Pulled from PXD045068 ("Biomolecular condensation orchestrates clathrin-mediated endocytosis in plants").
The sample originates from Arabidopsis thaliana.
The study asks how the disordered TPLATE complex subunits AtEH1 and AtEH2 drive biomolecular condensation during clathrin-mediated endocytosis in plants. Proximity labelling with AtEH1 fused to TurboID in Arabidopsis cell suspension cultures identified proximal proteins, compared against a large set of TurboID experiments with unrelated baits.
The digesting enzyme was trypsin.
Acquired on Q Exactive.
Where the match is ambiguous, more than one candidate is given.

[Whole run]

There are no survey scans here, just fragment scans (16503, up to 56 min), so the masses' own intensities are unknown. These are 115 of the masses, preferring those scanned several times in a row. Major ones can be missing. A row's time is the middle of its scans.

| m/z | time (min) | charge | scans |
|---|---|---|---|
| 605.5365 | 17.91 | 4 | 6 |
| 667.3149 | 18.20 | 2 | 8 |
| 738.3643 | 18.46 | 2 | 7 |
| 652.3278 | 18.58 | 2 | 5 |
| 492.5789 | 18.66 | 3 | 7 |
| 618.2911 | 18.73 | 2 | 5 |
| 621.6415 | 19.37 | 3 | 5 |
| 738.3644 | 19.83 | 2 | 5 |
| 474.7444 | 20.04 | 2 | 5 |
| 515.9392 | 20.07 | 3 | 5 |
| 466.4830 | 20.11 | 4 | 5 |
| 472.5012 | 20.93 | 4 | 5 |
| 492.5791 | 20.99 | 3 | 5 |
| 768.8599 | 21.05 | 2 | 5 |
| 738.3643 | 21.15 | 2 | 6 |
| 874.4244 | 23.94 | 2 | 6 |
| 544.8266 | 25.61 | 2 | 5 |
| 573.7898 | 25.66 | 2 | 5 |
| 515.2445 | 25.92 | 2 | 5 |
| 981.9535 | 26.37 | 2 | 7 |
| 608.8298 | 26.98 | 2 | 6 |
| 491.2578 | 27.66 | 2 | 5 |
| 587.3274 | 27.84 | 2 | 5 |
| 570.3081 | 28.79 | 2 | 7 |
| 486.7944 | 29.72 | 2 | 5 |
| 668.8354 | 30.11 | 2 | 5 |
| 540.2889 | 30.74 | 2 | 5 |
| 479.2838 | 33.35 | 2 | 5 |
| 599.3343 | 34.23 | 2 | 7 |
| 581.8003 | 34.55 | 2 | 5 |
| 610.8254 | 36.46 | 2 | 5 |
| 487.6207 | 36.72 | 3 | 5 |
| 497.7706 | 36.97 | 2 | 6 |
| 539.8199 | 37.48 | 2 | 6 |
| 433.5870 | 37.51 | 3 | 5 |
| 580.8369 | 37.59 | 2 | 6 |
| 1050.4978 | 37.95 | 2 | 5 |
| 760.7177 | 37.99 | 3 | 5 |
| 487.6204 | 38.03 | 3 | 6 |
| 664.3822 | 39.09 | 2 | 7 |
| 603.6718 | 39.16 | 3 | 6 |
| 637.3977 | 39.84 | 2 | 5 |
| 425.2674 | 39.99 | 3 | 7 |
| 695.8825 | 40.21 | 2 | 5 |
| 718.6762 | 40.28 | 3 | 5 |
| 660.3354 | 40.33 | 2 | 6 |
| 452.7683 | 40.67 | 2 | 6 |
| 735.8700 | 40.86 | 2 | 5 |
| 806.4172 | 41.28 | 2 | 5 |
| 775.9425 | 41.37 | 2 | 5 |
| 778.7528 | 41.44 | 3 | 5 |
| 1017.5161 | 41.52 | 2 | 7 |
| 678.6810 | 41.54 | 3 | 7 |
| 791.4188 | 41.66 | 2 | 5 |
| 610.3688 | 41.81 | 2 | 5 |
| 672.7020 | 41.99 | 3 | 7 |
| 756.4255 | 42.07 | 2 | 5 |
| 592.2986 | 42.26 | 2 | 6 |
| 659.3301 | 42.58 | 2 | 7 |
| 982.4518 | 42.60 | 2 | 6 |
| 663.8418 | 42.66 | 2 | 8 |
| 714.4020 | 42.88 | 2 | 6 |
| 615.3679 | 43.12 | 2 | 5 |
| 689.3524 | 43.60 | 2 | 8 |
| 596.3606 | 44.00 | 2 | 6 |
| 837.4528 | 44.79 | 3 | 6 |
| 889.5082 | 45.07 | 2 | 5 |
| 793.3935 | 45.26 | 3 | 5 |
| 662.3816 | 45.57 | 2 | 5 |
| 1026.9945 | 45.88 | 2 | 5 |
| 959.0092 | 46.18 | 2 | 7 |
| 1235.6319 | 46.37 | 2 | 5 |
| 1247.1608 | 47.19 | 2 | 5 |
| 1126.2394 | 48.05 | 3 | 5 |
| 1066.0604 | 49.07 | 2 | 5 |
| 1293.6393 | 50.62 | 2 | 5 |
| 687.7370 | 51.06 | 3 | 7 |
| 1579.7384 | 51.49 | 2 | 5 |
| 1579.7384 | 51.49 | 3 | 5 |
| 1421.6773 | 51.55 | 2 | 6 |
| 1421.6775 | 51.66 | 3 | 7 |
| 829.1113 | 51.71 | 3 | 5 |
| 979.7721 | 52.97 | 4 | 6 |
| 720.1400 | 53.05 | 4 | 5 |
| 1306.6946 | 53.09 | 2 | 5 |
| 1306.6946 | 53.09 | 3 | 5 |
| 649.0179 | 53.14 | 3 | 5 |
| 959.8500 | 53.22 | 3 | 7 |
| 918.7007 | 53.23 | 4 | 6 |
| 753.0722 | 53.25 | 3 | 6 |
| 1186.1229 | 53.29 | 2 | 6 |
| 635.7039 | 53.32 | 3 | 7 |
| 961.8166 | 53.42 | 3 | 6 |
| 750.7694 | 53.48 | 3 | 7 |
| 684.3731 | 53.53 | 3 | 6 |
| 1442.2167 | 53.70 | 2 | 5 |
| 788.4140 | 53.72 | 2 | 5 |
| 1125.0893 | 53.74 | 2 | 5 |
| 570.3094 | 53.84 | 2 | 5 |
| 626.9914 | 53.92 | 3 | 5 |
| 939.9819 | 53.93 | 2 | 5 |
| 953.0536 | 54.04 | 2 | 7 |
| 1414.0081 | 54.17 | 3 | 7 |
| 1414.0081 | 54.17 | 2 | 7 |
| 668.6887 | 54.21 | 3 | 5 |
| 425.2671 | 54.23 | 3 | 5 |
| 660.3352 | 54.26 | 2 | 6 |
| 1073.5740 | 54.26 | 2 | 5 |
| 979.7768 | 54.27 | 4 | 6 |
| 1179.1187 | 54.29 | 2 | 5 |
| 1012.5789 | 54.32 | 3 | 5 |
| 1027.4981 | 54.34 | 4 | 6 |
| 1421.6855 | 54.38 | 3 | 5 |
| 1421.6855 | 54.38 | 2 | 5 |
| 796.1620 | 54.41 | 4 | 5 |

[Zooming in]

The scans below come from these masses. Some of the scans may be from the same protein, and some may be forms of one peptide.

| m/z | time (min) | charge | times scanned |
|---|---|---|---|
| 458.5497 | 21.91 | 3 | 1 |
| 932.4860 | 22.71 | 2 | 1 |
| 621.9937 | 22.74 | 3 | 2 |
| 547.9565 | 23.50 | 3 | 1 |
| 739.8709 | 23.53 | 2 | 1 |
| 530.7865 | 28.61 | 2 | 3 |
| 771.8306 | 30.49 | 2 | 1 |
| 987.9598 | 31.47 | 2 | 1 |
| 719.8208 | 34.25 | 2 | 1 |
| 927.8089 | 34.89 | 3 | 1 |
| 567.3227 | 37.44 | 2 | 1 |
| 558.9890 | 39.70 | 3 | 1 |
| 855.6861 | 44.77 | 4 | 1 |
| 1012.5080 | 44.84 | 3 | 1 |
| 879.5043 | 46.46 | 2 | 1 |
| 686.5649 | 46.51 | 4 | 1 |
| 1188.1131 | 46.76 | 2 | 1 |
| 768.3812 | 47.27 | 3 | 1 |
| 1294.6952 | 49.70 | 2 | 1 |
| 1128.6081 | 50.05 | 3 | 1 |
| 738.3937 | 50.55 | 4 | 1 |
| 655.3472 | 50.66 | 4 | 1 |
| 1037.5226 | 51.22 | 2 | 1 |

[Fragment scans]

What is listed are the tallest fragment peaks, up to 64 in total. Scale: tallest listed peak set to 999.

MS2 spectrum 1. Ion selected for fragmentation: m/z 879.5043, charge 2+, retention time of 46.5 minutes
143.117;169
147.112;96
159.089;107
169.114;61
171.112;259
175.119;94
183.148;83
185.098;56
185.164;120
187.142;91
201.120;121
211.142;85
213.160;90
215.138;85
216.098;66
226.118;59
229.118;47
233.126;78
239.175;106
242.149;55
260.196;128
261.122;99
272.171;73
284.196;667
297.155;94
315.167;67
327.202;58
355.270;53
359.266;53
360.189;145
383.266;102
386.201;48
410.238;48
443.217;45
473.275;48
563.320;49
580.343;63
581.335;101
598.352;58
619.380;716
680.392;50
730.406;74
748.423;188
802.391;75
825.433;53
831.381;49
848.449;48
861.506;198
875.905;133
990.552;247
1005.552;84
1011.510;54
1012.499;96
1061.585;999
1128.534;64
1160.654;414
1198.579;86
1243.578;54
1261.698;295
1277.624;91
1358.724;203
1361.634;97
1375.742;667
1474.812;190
Sequence: GILVNTVAELEPYVLK
Probability correct: 0.99
Annotation:
147.11 y(1)
260.20 y(2)
359.27 y(3)
619.38 y(5)
748.42 y(6)
861.51 y(7)
990.55 y(8)
1061.59 y(9)
1160.65 y(10)
1261.70 y(11)
1375.74 y(12)
1474.81 y(13)
171.11 b(2)
284.20 b(3)
383.27 b(4)
598.35 b(6)
730.41 y(6)-H2O
1358.72 y(12)-NH3
580.34 b(6)-H2O
680.39 b(7)-NH3
143.12 a(2)
355.27 a(4)
185.16 internal LV-CO
213.16 internal LV
216.10 internal NT
233.13 internal PY-CO
261.12 internal PY
297.16 internal VNT-H2O
315.17 internal VNT
327.20 internal LVN
360.19 internal PYV
386.20 internal NTVA
473.28 internal PYVL

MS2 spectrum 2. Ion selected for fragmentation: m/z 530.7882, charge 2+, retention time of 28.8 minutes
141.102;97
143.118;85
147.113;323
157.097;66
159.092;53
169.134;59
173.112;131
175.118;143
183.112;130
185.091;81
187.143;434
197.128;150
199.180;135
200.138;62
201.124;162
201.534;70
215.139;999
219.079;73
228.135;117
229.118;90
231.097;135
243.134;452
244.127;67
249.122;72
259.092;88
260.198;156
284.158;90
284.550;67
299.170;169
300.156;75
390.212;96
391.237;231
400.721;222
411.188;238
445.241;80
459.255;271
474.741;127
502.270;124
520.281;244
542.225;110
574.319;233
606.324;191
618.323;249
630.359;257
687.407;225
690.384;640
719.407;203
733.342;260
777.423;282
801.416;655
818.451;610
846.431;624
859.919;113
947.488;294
Sequence: LEQGIEMLK
Probability correct: 0.99
Annotation:
147.11 y(1)
260.20 y(2)
391.24 y(3)
520.28 y(4)
690.38 y(6)
818.45 y(7)
947.49 y(8)
243.13 b(2)
502.27 y(4)-H2O
801.42 y(7)-NH3
400.72 y(7)-H2O(2+)
411.19 b(4)-NH3
215.14 a(2)
299.17 internal QGI
300.16 internal GIE

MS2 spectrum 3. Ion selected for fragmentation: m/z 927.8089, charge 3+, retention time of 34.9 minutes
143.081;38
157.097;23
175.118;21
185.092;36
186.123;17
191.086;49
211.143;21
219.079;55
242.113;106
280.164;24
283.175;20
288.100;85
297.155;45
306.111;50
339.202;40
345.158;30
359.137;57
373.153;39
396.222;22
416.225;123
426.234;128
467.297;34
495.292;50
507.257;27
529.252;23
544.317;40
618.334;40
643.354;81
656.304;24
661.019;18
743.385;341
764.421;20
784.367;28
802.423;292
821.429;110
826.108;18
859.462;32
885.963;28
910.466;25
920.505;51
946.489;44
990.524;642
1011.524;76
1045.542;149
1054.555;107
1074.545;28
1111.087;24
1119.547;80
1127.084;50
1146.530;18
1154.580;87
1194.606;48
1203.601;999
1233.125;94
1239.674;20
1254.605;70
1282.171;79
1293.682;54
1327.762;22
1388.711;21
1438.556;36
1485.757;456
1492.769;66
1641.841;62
Sequence: SMSAPSLQPLQGVPSGGLQSSEVKPSGR
Probability correct: 0.99
Annotation:
175.12 y(1)
416.23 y(4)
544.32 y(5)
859.46 y(8)
946.49 y(9)
1074.55 y(10)
1388.71 y(14)
1485.76 y(15)
743.39 y(15)(2+)
1641.84 y(17)
821.43 y(17)(2+)
990.52 y(20)(2+)
1054.56 y(21)(2+)
1111.09 y(22)(2+)
826.11 y(25)(3+)
1282.17 y(26)(2+)
219.08 b(2)
306.11 b(3)
1045.54 y(21)-H2O(2+)
288.10 b(3)-H2O
359.14 b(4)-H2O
656.30 b(7)-H2O
784.37 b(8)-H2O
191.09 a(2)
157.10 internal GV
185.09 internal PS
211.14 internal PL
242.11 internal PSG
339.20 internal LQP
396.22 internal PLQG
426.23 internal PSLQ
495.29 internal PLQGV

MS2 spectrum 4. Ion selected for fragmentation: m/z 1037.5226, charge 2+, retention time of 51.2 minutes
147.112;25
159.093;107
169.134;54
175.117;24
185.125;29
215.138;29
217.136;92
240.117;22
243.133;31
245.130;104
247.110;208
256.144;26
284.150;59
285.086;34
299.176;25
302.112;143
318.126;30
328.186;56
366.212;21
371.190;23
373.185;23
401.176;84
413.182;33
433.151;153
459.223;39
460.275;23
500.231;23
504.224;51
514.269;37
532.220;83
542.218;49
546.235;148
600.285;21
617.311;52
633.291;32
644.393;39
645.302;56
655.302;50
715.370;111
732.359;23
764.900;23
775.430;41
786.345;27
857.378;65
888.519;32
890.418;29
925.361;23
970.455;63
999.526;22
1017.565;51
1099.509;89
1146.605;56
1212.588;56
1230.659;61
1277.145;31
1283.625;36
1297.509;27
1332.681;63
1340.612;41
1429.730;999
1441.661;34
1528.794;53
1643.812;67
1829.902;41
Sequence: IMWDVPWEELMALELAK
Probability correct: 0.99
Annotation:
147.11 y(1)
460.28 y(4)
644.39 y(6)
775.43 y(7)
888.52 y(8)
1017.57 y(9)
1146.61 y(10)
1332.68 y(11)
1429.73 y(12)
715.37 y(12)(2+)
1528.79 y(13)
764.90 y(13)(2+)
1643.81 y(14)
1829.90 y(15)
245.13 b(2)
546.24 b(4)
645.30 b(5)
217.14 a(2)
617.31 a(5)
215.14 internal EL-CO
243.13 internal EL
302.11 internal WD
318.13 internal MW
401.18 internal WDV
413.18 internal PWE
433.15 internal MWD
532.22 internal MWDV
542.22 internal PWEE
655.30 internal PWEEL
786.35 internal PWEELM
159.09 W immonium

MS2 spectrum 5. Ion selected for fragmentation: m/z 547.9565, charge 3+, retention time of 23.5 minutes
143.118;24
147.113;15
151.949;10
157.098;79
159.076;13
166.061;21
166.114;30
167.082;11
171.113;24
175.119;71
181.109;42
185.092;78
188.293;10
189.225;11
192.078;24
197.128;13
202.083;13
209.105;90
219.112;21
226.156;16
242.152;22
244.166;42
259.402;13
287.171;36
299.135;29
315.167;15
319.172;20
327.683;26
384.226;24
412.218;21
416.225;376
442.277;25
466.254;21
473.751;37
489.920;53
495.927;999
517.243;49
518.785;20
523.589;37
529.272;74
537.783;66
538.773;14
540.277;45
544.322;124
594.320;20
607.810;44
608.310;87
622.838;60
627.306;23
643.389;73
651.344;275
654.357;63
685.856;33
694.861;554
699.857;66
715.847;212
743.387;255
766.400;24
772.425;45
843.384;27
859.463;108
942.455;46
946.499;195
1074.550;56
Against scan 3, this peptide measures about 1139.56 Da lighter. Recurring here: scan 3's y(1), y(4), y(5), y(8), y(9), y(10) and y(15)(2+).
Sequence: GVPSGGLQSSEVKPSGR
Probability correct: 0.99
Annotation:
175.12 y(1)
319.17 y(3)
416.23 y(4)
544.32 y(5)
643.39 y(6)
772.43 y(7)
859.46 y(8)
946.50 y(9)
473.75 y(9)(2+)
1074.55 y(10)
537.78 y(10)(2+)
594.32 y(11)(2+)
622.84 y(12)(2+)
651.34 y(13)(2+)
694.86 y(14)(2+)
743.39 y(15)(2+)
495.93 y(15)(3+)
157.10 b(2)
529.27 y(10)-NH3(2+)
685.86 y(14)-H2O(2+)
226.16 a(3)
143.12 internal GL-CO
167.08 internal PS-H2O
171.11 internal GL
185.09 internal PS
197.13 internal VP
202.08 internal SGG
242.15 internal LQ
299.14 internal PSGG
315.17 internal SGGL
412.22 internal PSGGL
540.28 internal PSGGLQ

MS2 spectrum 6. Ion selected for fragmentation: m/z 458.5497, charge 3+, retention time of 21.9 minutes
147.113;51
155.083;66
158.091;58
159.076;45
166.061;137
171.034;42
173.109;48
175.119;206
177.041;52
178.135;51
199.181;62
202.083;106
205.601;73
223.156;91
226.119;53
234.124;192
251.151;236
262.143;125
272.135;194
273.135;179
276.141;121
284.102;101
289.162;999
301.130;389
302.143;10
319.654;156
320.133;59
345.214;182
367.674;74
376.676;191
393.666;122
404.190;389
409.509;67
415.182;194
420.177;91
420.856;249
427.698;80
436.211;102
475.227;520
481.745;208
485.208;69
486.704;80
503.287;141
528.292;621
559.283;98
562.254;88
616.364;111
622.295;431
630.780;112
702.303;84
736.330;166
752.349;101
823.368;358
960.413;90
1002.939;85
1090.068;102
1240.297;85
Sequence: LHYHSNFADNR
Probability correct: 0.99
Annotation:
175.12 y(1)
289.16 y(2)
404.19 y(3)
475.23 y(4)
622.30 y(5)
736.33 y(6)
823.37 y(7)
562.25 y(9)(2+)
630.78 y(10)(2+)
420.86 y(10)(3+)
251.15 b(2)
276.14 b(4)(2+)
319.65 b(5)(2+)
752.35 b(6)
376.68 b(6)(2+)
158.09 y(1)-NH3
272.14 y(2)-NH3
367.67 b(6)-H2O(2+)
223.16 a(2)
202.08 internal SN
273.14 internal HY-CO
301.13 internal HY

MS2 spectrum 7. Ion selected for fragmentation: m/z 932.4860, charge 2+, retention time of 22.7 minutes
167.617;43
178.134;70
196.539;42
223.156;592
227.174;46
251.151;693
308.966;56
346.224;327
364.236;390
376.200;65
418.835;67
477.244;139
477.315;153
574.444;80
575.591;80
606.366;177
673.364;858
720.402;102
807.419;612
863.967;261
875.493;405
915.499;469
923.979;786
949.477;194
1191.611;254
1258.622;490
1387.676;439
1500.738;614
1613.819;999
Sequence: HIILENNDNKPVTNSR
Probability correct: 0.99
Annotation:
376.20 y(3)
477.24 y(4)
673.36 y(6)
915.50 y(8)
1258.62 y(11)
1387.68 y(12)
1500.74 y(13)
1613.82 y(14)
807.42 y(14)(2+)
863.97 y(15)(2+)
251.15 b(2)
364.24 b(3)
477.32 b(4)
606.37 b(5)
720.40 b(6)
949.48 b(8)
1191.61 b(10)
346.22 b(3)-H2O
223.16 a(2)
923.98 precursor-NH3(2+)

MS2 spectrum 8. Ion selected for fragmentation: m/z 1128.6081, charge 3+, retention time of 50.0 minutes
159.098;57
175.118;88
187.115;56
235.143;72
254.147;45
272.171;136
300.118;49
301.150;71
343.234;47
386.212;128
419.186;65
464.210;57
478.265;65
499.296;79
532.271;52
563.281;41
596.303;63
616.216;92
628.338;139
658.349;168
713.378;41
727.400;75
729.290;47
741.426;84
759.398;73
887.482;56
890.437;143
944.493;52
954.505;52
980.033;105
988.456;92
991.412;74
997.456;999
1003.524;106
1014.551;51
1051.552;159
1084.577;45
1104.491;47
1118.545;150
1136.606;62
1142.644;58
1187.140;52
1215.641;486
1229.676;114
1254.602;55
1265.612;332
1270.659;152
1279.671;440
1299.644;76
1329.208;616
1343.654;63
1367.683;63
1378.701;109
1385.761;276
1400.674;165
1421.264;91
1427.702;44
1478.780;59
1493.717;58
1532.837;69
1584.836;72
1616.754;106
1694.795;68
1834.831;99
Sequence: ITGVGDAIVQGTEALAQGVAFGVSGVVTKPVESAR
Probability correct: 0.90
Annotation:
175.12 y(1)
658.35 y(6)
887.48 y(8)
1142.64 y(11)
1229.68 y(12)
1385.76 y(14)
1532.84 y(15)
980.03 y(20)(2+)
1136.61 y(23)(2+)
1187.14 y(24)(2+)
1215.64 y(25)(2+)
1279.67 y(26)(2+)
1329.21 y(27)(2+)
1421.26 y(29)(2+)
1478.78 y(30)(2+)
727.40 b(8)
954.51 b(10)
1270.66 y(26)-H2O(2+)
254.15 b(3)-H2O
596.30 b(7)-H2O
301.15 internal GVSG

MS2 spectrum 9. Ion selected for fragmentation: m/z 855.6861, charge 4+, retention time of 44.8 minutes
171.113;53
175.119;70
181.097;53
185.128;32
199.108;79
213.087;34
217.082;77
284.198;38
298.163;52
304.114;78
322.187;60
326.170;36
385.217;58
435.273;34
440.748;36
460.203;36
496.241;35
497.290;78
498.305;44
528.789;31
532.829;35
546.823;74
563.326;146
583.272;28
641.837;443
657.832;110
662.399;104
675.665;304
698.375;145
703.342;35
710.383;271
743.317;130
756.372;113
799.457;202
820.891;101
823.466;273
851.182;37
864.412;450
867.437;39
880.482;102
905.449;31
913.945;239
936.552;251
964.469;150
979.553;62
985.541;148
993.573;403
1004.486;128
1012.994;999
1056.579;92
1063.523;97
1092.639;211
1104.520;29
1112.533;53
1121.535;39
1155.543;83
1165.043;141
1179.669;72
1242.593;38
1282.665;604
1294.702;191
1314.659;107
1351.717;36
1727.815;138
Sequence: IDRIPDILGVSDTPTVSENDPEAWHVQIFR
Probability correct: 0.99
Annotation:
175.12 y(1)
322.19 y(2)
435.27 y(3)
563.33 y(4)
662.40 y(5)
799.46 y(6)
985.54 y(7)
1056.58 y(8)
528.79 y(8)(2+)
1282.67 y(10)
641.84 y(10)(2+)
756.37 y(12)(2+)
820.89 y(13)(2+)
1727.82 y(14)
864.41 y(14)(2+)
913.95 y(15)(2+)
964.47 y(16)(2+)
1012.99 y(17)(2+)
675.67 y(17)(3+)
1063.52 y(18)(2+)
1242.59 y(22)(2+)
385.22 b(3)
498.31 b(4)
710.38 b(6)
823.47 b(7)
936.55 b(8)
993.57 b(9)
497.29 b(9)(2+)
1092.64 b(10)
546.82 b(10)(2+)
1179.67 b(11)
1294.70 b(12)
698.38 b(13)(2+)
1004.49 y(17)-NH3(2+)
1155.54 y(20)-H2O(2+)
851.18 precursor-H2O(4+)
171.11 internal LG
181.10 internal TP-H2O
199.11 internal TP
213.09 internal PD
217.08 internal DT
284.20 internal ILG
304.11 internal SDT
326.17 internal IPD

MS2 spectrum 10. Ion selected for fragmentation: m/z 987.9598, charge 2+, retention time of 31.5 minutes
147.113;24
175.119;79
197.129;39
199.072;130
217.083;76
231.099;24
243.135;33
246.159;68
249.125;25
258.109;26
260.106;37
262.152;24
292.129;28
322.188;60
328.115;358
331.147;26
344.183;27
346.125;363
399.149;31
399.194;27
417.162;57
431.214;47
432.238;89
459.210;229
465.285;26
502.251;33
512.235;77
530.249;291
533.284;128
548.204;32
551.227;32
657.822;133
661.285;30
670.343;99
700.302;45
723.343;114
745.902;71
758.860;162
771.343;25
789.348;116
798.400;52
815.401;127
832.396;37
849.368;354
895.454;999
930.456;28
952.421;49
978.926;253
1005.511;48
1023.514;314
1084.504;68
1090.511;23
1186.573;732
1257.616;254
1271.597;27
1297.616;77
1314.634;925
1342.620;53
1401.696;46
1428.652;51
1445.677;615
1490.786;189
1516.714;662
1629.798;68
Sequence: DTEIAMGAYQPQHTWAR
Probability correct: 0.99
Annotation:
175.12 y(1)
246.16 y(2)
432.24 y(3)
533.28 y(4)
670.34 y(5)
798.40 y(6)
895.45 y(7)
1023.51 y(8)
1186.57 y(9)
1257.62 y(10)
1314.63 y(11)
657.82 y(11)(2+)
1445.68 y(12)
723.34 y(12)(2+)
1516.71 y(13)
758.86 y(13)(2+)
1629.80 y(14)
815.40 y(14)(2+)
930.46 y(16)(2+)
217.08 b(2)
346.13 b(3)
459.21 b(4)
530.25 b(5)
661.29 b(6)
789.35 b(8)
1005.51 y(8)-H2O
1297.62 y(11)-NH3
1428.65 y(12)-NH3
199.07 b(2)-H2O
328.12 b(3)-H2O
512.24 b(5)-H2O
700.30 b(7)-H2O
771.34 b(8)-H2O
431.21 a(4)
502.25 a(5)
231.10 internal TE
243.14 internal EI
260.11 internal AMG
292.13 internal YQ
331.15 internal AMGA
344.18 internal TEI

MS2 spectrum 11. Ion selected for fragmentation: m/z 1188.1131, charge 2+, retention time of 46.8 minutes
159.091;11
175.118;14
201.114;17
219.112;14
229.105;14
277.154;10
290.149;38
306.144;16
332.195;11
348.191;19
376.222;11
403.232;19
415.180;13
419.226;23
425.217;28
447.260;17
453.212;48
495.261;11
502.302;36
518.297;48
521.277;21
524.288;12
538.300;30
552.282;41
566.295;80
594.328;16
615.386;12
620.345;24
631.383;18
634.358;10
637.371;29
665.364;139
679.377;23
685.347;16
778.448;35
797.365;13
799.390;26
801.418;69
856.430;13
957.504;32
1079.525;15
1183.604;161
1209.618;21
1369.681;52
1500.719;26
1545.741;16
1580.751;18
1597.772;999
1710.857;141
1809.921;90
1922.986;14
Sequence: FAAYIVIPMWPEGVPTGAATQR
Probability correct: 0.99
Annotation:
175.12 y(1)
801.42 y(8)
957.50 y(10)
1183.60 y(12)
1369.68 y(13)
685.35 y(13)(2+)
1500.72 y(14)
1597.77 y(15)
799.39 y(15)(2+)
1710.86 y(16)
1809.92 y(17)
219.11 b(2)
290.15 b(3)
453.21 b(4)
566.30 b(5)
665.36 b(6)
778.45 b(7)
1580.75 y(15)-NH3
425.22 a(4)
538.30 a(5)
637.37 a(6)
277.15 internal YI
306.14 internal AAY
348.19 internal AYI
376.22 internal YIV
415.18 internal PMW
419.23 internal AAYI
447.26 internal AYIV
159.09 W immonium

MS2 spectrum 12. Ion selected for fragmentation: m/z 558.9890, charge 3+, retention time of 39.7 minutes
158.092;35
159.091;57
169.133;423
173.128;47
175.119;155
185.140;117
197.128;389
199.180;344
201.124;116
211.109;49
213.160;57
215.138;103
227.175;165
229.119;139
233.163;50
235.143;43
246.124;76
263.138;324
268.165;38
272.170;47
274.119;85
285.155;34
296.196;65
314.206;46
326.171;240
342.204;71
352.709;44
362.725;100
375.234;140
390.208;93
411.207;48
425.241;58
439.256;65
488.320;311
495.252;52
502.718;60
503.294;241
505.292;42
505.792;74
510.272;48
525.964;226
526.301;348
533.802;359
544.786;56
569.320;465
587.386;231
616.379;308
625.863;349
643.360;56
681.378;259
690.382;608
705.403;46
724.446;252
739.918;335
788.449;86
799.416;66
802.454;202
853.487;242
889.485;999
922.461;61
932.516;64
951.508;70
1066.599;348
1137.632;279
Sequence: VPVELAGGVEHVLSIR
Probability correct: 0.99
Annotation:
175.12 y(1)
375.23 y(3)
488.32 y(4)
587.39 y(5)
724.45 y(6)
362.73 y(6)(2+)
853.49 y(7)
505.29 y(9)(2+)
1066.60 y(10)
533.80 y(10)(2+)
1137.63 y(11)
569.32 y(11)(2+)
625.86 y(12)(2+)
690.38 y(13)(2+)
739.92 y(14)(2+)
788.45 y(15)(2+)
525.96 y(15)(3+)
197.13 b(2)
296.20 b(3)
425.24 b(4)
951.51 b(10)
544.79 b(11)(2+)
158.09 y(1)-NH3
681.38 y(13)-H2O(2+)
169.13 a(2)
173.13 internal LS-CO
201.12 internal LS
211.11 internal VE-H2O
213.16 internal VL
229.12 internal VE
285.16 internal AGGV
314.21 internal LSI
326.17 internal PVE
342.20 internal VEL
439.26 internal PVEL
526.30 y(15)(3+) isotope

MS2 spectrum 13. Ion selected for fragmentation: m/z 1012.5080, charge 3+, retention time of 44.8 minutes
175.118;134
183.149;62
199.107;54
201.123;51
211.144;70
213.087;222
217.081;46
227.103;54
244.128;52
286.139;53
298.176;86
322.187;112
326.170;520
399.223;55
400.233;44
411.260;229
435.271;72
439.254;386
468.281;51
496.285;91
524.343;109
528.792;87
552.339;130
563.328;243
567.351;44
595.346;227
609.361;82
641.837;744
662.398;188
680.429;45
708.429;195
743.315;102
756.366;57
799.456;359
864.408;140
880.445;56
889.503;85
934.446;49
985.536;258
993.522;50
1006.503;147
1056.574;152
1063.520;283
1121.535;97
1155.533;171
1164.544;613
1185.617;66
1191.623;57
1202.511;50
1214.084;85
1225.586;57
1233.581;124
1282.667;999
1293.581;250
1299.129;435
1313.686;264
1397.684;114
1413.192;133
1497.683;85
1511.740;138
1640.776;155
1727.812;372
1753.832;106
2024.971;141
Against scan 9, this peptide measures about 384.21 Da lighter. Recurring here: scan 9's y(8), y(8)(2+), y(10), y(10)(2+), y(12)(2+), y(14), y(14)(2+) and y(18)(2+). Moved by the same mass: scan 9's b(6) to 326.17 (b(3) here), b(7) to 439.25 (b(4) here), b(8) to 552.34 (b(5) here), b(9) to 609.36 (b(6) here), b(10) to 708.43 (b(7) here).
Sequence: IPDILGVSDTPTVSENDPEAWHVQIFR
Probability correct: 0.99
Annotation:
175.12 y(1)
322.19 y(2)
435.27 y(3)
563.33 y(4)
662.40 y(5)
799.46 y(6)
400.23 y(6)(2+)
985.54 y(7)
1056.57 y(8)
528.79 y(8)(2+)
1185.62 y(9)
1282.67 y(10)
641.84 y(10)(2+)
1397.68 y(11)
1511.74 y(12)
756.37 y(12)(2+)
1640.78 y(13)
1727.81 y(14)
864.41 y(14)(2+)
2024.97 y(17)
1063.52 y(18)(2+)
1164.54 y(20)(2+)
1214.08 y(21)(2+)
1299.13 y(23)(2+)
1413.19 y(25)(2+)
211.14 b(2)
326.17 b(3)
439.25 b(4)
552.34 b(5)
609.36 b(6)
708.43 b(7)
1753.83 b(17)
1155.53 y(20)-H2O(2+)
1233.58 y(22)-H2O(2+)
993.52 b(10)-H2O
1191.62 b(12)-H2O
183.15 a(2)
298.18 a(3)
411.26 a(4)
524.34 a(5)
680.43 a(7)
1006.50 precursor-H2O(3+)
199.11 internal TP
201.12 internal TV
213.09 internal PD
217.08 internal DT
227.10 internal PE
244.13 internal GVS
399.22 internal DILG
595.35 internal PDILGV

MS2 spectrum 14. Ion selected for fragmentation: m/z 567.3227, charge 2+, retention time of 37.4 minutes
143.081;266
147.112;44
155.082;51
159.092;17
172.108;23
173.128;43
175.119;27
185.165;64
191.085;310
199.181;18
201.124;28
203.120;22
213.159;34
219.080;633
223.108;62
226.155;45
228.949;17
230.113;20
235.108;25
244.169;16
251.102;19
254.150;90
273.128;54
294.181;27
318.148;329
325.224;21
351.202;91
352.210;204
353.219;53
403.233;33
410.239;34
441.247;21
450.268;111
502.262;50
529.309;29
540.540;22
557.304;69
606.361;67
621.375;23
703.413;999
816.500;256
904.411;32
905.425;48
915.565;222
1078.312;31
Sequence: M[+15.9949]AVLLARESK
Probability correct: 0.40
Annotation:
147.11 y(1)
703.41 y(6)
352.21 y(6)(2+)
816.50 y(7)
915.57 y(8)
219.08 b(2)
318.15 b(3)
502.26 y(4)-NH3
155.08 b(2)-CH4SO
254.15 b(3)-CH4SO
191.09 a(2)
185.17 internal VL-CO
213.16 internal VL

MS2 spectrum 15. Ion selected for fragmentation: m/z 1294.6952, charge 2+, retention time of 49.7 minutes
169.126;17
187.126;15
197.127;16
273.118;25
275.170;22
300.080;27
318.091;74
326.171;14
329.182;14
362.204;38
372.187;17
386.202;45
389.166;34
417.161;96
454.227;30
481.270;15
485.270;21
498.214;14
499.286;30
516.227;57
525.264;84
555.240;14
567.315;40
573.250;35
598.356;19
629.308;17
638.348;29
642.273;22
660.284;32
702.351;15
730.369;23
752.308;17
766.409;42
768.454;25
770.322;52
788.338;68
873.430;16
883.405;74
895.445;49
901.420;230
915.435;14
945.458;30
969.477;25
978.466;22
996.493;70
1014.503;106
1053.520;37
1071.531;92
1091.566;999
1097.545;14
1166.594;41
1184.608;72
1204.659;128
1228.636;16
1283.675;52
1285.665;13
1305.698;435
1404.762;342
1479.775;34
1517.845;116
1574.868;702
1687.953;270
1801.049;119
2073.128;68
Sequence: DSDVVGSQLIGLVTIPVEQIYSGAK
Probability correct: 0.99
Annotation:
275.17 y(3)
362.20 y(4)
525.26 y(5)
638.35 y(6)
766.41 y(7)
895.45 y(8)
1091.57 y(10)
1204.66 y(11)
1305.70 y(12)
1404.76 y(13)
1517.85 y(14)
1574.87 y(15)
1687.95 y(16)
1801.05 y(17)
2073.13 y(20)
318.09 b(3)
417.16 b(4)
516.23 b(5)
573.25 b(6)
660.28 b(7)
788.34 b(8)
901.42 b(9)
1014.50 b(10)
1071.53 b(11)
1184.61 b(12)
1283.68 b(13)
300.08 b(3)-H2O
498.21 b(5)-H2O
555.24 b(6)-H2O
642.27 b(7)-H2O
770.32 b(8)-H2O
883.41 b(9)-H2O
996.49 b(10)-H2O
1053.52 b(11)-H2O
1166.59 b(12)-H2O
389.17 a(4)
873.43 a(9)
197.13 internal PV
273.12 internal GSQ
326.17 internal PVE
329.18 internal SQL
372.19 internal VGSQ
386.20 internal GSQL
454.23 internal PVEQ
567.32 internal PVEQI
730.37 internal PVEQIY

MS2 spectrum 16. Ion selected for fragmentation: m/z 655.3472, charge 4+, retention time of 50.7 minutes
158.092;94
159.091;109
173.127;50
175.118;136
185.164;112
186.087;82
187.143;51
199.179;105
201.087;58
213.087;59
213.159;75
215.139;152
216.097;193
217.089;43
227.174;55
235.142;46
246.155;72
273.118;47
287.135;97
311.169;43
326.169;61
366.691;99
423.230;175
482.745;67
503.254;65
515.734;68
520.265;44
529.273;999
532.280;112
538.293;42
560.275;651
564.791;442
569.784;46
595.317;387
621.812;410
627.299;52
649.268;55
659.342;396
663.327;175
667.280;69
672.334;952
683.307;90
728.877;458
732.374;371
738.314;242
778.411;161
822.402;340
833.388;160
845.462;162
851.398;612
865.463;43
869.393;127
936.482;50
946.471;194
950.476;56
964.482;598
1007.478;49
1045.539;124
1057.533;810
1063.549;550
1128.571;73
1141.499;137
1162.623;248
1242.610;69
Sequence: EDVWHALIVVITNAPDLHGYTVR
Probability correct: 0.99
Annotation:
175.12 y(1)
538.29 y(4)
595.32 y(5)
732.37 y(6)
366.69 y(6)(2+)
845.46 y(7)
423.23 y(7)(2+)
1057.53 y(9)
529.27 y(9)(2+)
1128.57 y(10)
564.79 y(10)(2+)
1242.61 y(11)
621.81 y(11)(2+)
672.33 y(12)(2+)
728.88 y(13)(2+)
778.41 y(14)(2+)
667.28 b(5)
738.31 b(6)
851.40 b(7)
964.48 b(8)
482.75 b(8)(2+)
1063.55 b(9)
532.28 b(9)(2+)
1162.62 b(10)
158.09 y(1)-NH3
520.27 y(9)-H2O(2+)
663.33 y(12)-H2O(2+)
649.27 b(5)-H2O
833.39 b(7)-H2O
946.47 b(8)-H2O
1045.54 b(9)-H2O
936.48 a(8)
185.16 internal IV-CO
186.09 internal NA
187.14 internal IT-CO
199.18 internal LI-CO
213.09 internal PD
213.16 internal IV
215.14 internal IT
216.10 internal TN
227.17 internal LI
287.14 internal TNA
326.17 internal PDL
683.31 internal PDLHGY
159.09 W immonium

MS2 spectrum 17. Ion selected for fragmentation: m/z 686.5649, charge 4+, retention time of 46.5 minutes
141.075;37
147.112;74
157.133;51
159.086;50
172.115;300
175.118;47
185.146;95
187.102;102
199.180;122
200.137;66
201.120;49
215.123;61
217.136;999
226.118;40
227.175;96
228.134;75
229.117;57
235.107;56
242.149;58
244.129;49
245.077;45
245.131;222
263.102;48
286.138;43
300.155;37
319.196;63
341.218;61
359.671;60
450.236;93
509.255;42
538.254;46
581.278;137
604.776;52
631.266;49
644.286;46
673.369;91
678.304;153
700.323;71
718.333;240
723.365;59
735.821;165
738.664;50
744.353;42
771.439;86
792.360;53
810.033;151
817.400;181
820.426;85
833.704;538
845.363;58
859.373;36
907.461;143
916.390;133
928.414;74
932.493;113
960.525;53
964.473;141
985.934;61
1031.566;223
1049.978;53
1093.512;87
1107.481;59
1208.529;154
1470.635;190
Sequence: MIADVDKDGSGAIDFDEFVHMMTAK
Probability correct: 0.99
Annotation:
147.11 y(1)
319.20 y(3)
450.24 y(4)
581.28 y(5)
718.33 y(6)
359.67 y(6)(2+)
817.40 y(7)
964.47 y(8)
1093.51 y(9)
1208.53 y(10)
604.78 y(10)(2+)
678.30 y(11)(2+)
1470.64 y(12)
735.82 y(12)(2+)
792.36 y(13)(2+)
928.41 y(17)(2+)
985.93 y(18)(2+)
1049.98 y(19)(2+)
700.32 y(19)(3+)
1107.48 y(20)(2+)
738.66 y(20)(3+)
810.03 y(22)(3+)
833.70 y(23)(3+)
245.13 b(2)
200.14 y(2)-H2O
201.12 y(2)-NH3
538.25 y(9)-H2O(2+)
217.14 a(2)
229.12 internal ID
235.11 internal DF-CO
242.15 internal GAI
244.13 internal DK
245.08 internal DE
263.10 internal DF
286.14 internal ADV
300.16 internal IAD

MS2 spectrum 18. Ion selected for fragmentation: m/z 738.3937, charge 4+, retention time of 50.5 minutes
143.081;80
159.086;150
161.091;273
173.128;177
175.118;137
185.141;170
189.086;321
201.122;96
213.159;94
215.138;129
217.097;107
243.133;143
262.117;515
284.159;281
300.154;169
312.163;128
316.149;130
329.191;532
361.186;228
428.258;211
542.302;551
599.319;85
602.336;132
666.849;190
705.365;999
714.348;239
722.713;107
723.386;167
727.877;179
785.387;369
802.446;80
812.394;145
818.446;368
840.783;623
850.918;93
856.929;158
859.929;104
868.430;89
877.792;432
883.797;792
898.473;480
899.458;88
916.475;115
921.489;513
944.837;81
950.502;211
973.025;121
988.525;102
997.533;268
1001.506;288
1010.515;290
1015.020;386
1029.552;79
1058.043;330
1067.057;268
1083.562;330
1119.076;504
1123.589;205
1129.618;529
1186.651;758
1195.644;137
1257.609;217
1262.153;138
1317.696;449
Sequence: TSIEGLIAHFQSVLHMGPTIIYNVPGR
Probability correct: 0.99
Annotation:
175.12 y(1)
329.19 y(3)
428.26 y(4)
542.30 y(5)
705.37 y(6)
818.45 y(7)
1129.62 y(10)
1186.65 y(11)
1317.70 y(12)
727.88 y(13)(2+)
1015.02 y(18)(2+)
1083.56 y(19)(2+)
722.71 y(19)(3+)
1119.08 y(20)(2+)
840.78 y(23)(3+)
883.80 y(24)(3+)
921.49 y(25)(3+)
950.50 y(26)(3+)
189.09 b(2)
599.32 b(11)(2+)
1010.52 b(19)(2+)
1067.06 b(20)(2+)
1123.59 b(21)(2+)
1262.15 b(23)(2+)
312.16 y(3)-NH3
284.16 b(3)-H2O
1001.51 b(19)-H2O(2+)
1058.04 b(20)-H2O(2+)
161.09 a(2)
173.13 internal SI-CO
201.12 internal SI
213.16 internal VL
215.14 internal TI
243.13 internal IE
300.15 internal IEG
Likely co-fragmented peptide: FNVLLTTYEMVLADSSHLR, 3+, precursor 737.05. Ions: b(2) 262.12, b(3) 361.19, y(6) 714.35, y(7) 785.39, y(8) 898.47, y(9) 997.53, y(11) 1257.61

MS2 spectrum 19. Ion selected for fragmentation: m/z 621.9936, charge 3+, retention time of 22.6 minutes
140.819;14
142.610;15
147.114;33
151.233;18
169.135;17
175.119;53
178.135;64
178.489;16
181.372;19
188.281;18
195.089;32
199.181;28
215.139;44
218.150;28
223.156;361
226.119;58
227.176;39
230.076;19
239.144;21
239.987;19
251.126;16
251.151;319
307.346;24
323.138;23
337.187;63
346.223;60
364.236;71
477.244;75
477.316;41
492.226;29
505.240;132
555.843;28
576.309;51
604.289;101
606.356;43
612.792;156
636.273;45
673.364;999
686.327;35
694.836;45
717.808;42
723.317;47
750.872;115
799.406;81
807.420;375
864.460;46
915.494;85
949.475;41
Same neutral mass as scan 7, at another charge and at about the same time. Recurring here: scan 7's b(3), b(4), b(5), b(8), y(4), y(6), y(8) and y(14)(2+).
Sequence: HIILENNDNKPVTNSR
Probability correct: 0.99
Annotation:
175.12 y(1)
477.24 y(4)
576.31 y(5)
673.36 y(6)
337.19 y(6)(2+)
915.49 y(8)
750.87 y(13)(2+)
807.42 y(14)(2+)
251.15 b(2)
364.24 b(3)
477.32 b(4)
606.36 b(5)
949.48 b(8)
346.22 b(3)-H2O
223.16 a(2)
199.18 internal II-CO
227.18 internal II
230.08 internal ND

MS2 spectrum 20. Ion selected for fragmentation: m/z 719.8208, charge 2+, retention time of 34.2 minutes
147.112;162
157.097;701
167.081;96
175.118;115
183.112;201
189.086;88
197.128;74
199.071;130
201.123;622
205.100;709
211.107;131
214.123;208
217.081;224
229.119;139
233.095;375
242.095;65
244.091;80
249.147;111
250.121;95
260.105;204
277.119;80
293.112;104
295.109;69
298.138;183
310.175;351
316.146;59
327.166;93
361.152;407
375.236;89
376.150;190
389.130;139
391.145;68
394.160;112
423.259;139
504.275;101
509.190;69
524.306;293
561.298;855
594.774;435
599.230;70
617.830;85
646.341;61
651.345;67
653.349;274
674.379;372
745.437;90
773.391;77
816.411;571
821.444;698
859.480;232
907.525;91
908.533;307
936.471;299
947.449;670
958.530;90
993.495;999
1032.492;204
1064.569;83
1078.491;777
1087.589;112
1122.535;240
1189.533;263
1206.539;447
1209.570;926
Sequence: TMQMMYETIYK
Probability correct: 0.99
Annotation:
147.11 y(1)
310.18 y(2)
423.26 y(3)
524.31 y(4)
653.35 y(5)
816.41 y(6)
947.45 y(7)
1078.49 y(8)
1206.54 y(9)
233.10 b(2)
361.15 b(3)
1189.53 y(9)-NH3
594.77 y(9)-H2O(2+)
205.10 a(2)
376.15 internal YET-H2O
391.15 internal MQM
394.16 internal YET
Likely co-fragmented peptide: EVSEGDFLGEVTR, 2+, precursor 719.34. Ions: y(1) 175.12, b(2) 229.12, b(3) 316.15, y(3) 375.24, y(4) 504.28, y(5) 561.30, y(6) 674.38, y(7) 821.44, y(8) 936.47, y(9) 993.50, y(10) 1122.54, y(11) 1209.57

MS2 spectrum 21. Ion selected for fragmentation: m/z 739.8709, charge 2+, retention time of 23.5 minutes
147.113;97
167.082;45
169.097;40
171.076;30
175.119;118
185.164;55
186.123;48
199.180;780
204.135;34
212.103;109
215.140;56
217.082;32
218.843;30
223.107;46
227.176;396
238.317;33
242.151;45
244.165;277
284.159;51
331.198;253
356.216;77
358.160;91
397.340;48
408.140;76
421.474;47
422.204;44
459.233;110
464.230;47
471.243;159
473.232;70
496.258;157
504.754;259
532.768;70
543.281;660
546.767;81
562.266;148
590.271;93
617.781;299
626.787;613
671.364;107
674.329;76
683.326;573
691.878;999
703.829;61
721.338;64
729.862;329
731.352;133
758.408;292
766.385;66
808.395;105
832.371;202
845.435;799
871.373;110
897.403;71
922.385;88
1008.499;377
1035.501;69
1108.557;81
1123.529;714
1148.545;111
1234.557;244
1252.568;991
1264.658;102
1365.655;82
Sequence: LLEDYSSKPDSPK
Probability correct: 0.99
Annotation:
147.11 y(1)
244.17 y(2)
331.20 y(3)
543.28 y(5)
671.36 y(6)
758.41 y(7)
845.44 y(8)
1008.50 y(9)
504.75 y(9)(2+)
1123.53 y(10)
562.27 y(10)(2+)
1252.57 y(11)
626.79 y(11)(2+)
1365.66 y(12)
683.33 y(12)(2+)
227.18 b(2)
356.22 b(3)
471.24 b(4)
721.34 b(6)
1148.55 b(10)
1234.56 y(11)-H2O
617.78 y(11)-H2O(2+)
674.33 y(12)-H2O(2+)
199.18 a(2)
731.35 precursor-NH3(2+)
358.16 internal LED
408.14 internal EDY

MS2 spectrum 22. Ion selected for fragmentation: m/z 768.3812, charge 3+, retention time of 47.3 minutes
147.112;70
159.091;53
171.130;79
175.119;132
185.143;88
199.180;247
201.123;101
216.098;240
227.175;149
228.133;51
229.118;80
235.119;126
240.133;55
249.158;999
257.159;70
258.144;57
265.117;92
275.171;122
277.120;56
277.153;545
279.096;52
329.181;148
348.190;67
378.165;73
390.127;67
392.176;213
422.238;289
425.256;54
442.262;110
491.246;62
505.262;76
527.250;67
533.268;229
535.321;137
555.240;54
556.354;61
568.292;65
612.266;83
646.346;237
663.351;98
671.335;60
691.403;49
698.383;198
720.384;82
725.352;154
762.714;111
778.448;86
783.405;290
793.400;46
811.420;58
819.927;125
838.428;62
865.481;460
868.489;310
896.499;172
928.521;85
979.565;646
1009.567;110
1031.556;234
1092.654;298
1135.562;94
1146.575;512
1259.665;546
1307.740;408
Sequence: EYDEKEAIGQMLLHLAEASR
Probability correct: 0.90
Annotation:
175.12 y(1)
533.27 y(5)
646.35 y(6)
783.41 y(7)
896.50 y(8)
1009.57 y(9)
663.35 y(12)(2+)
819.93 y(15)(2+)
811.42 y(15)-NH3(2+)
390.13 b(3)-H2O
265.12 a(2)
762.71 precursor-NH3(3+)

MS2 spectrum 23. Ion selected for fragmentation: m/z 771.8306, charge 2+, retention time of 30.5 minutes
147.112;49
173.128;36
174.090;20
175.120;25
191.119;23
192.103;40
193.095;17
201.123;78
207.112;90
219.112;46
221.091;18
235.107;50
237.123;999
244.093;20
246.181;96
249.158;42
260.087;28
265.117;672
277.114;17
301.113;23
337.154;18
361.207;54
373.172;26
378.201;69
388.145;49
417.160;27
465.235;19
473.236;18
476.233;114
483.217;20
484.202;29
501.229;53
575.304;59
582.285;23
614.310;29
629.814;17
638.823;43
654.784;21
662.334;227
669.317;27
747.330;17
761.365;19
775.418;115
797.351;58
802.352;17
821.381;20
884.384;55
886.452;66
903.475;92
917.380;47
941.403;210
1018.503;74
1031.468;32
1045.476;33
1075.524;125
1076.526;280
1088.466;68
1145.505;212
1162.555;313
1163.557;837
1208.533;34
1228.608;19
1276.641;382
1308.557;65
Sequence: SFYGFGSGSNSYNR
Probability correct: 0.90
Annotation:
175.12 y(1)
797.35 y(7)
884.38 y(8)
941.40 y(9)
1088.47 y(10)
1145.51 y(11)
1308.56 y(12)
654.78 y(12)(2+)
235.11 b(2)
207.11 a(2)
Likely co-fragmented peptide: TYISGDQLSVDDVK, 2+, precursor 770.38. Ions: y(1) 147.11, y(2) 246.18, b(2) 265.12, y(3) 361.21, b(3) 378.20, b(4) 465.24, y(4) 476.23, y(5) 575.30, y(6) 662.33, y(7) 775.42, y(8) 903.48, y(9) 1018.50, y(10) 1075.52, y(11) 1162.56

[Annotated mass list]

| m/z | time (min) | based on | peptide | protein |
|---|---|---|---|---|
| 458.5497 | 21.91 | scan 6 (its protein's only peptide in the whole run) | LHYHSNFADNR | BZIP protein, putative; 48652-45869 (Q9C824) (rests on one peptide) |
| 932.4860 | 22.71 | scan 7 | HIILENNDNKPVTNSR | YTH domain-containing family protein (A0A384LL64) |
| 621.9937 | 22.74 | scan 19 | HIILENNDNKPVTNSR | YTH domain-containing family protein (A0A384LL64) |
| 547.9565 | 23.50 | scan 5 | GVPSGGLQSSEVKPSGR | NIG (A0A178V2M7) |
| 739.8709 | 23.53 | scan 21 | LLEDYSSKPDSPK | UGT71B7 |
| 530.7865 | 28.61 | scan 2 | LEQGIEMLK | YTH domain-containing family protein (A0A384LL64) |
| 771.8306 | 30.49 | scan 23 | SFYGFGSGSNSYNR | YTH domain-containing family protein (A0A384LL64) |
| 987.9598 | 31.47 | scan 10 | DTEIAMGAYQPQHTWAR | PLDBETA1 (or a close relative) |
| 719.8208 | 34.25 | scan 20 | TMQMMYETIYK | a variant or close relative of PLDBETA1 |
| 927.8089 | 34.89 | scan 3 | SMSAPSLQPLQGVPSGGLQSSEVKPSGR | NIG (A0A178V2M7) |
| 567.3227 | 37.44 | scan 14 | M[+15.9949]AVLLARESK (only a guess) | Pleckstrin homology (PH) domain-containing protein (F4JNE2), if the peptide is right |
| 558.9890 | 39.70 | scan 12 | VPVELAGGVEHVLSIR | Pleckstrin homology (PH) domain-containing protein (F4JNE2) |
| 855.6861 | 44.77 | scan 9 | IDRIPDILGVSDTPTVSENDPEAWHVQIFR | PLDBETA1 |
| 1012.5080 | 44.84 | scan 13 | IPDILGVSDTPTVSENDPEAWHVQIFR | PLDBETA1 |
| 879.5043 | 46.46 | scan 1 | GILVNTVAELEPYVLK | UGT71B7 |
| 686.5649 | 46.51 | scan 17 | MIADVDKDGSGAIDFDEFVHMMTAK | CML20 |
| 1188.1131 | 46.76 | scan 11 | FAAYIVIPMWPEGVPTGAATQR | PLDBETA1 (or a close relative) |
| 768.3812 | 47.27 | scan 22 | EYDEKEAIGQMLLHLAEASR | Pleckstrin homology (PH) domain-containing protein (F4JNE2) |
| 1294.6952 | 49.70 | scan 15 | DSDVVGSQLIGLVTIPVEQIYSGAK | PLDBETA1 |
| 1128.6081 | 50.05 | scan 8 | ITGVGDAIVQGTEALAQGVAFGVSGVVTKPVESAR | Pleckstrin homology (PH) domain-containing protein (F4JNE2) |
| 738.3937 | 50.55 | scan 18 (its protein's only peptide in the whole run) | TSIEGLIAHFQSVLHMGPTIIYNVPGR | DHDPS2 (rests on one peptide) |
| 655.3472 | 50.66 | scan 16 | EDVWHALIVVITNAPDLHGYTVR | At1g60070 |
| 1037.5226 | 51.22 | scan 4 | IMWDVPWEELMALELAK | Pleckstrin homology (PH) domain-containing protein (F4JNE2) |

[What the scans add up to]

- Scans 1 and 21: 2 peptides of UDP-glycosyltransferase 71B7 (UGT71B7, Q9LSY5). These scans cover residues 101-113 and 216-231 of its 495 residues.
- Scans 2, 7, 19 and 23: 3 peptides of YTH domain-containing family protein (At3g13060, A0A384LL64). These scans cover residues 276-289, 503-518 and 525-533 of its 634 residues.
- Scans 3 and 5: 2 peptides of NIG (AXX17_At4g15140, A0A178V2M7). These scans cover residues 405-432 of its 602 residues.
- Scans 4, 8, 12 and 22: 4 peptides of Pleckstrin homology (PH) domain-containing protein (DL4605C, F4JNE2). These scans cover residues 856-871, 3711-3745, 3816-3835 and 3892-3908 of its 4219 residues. Scan 14 may belong here too.
- Scans 9, 10, 11, 13, 15 and 20: 6 peptides of Phospholipase D beta 1 (PLDBETA1, P93733) or of its close relatives.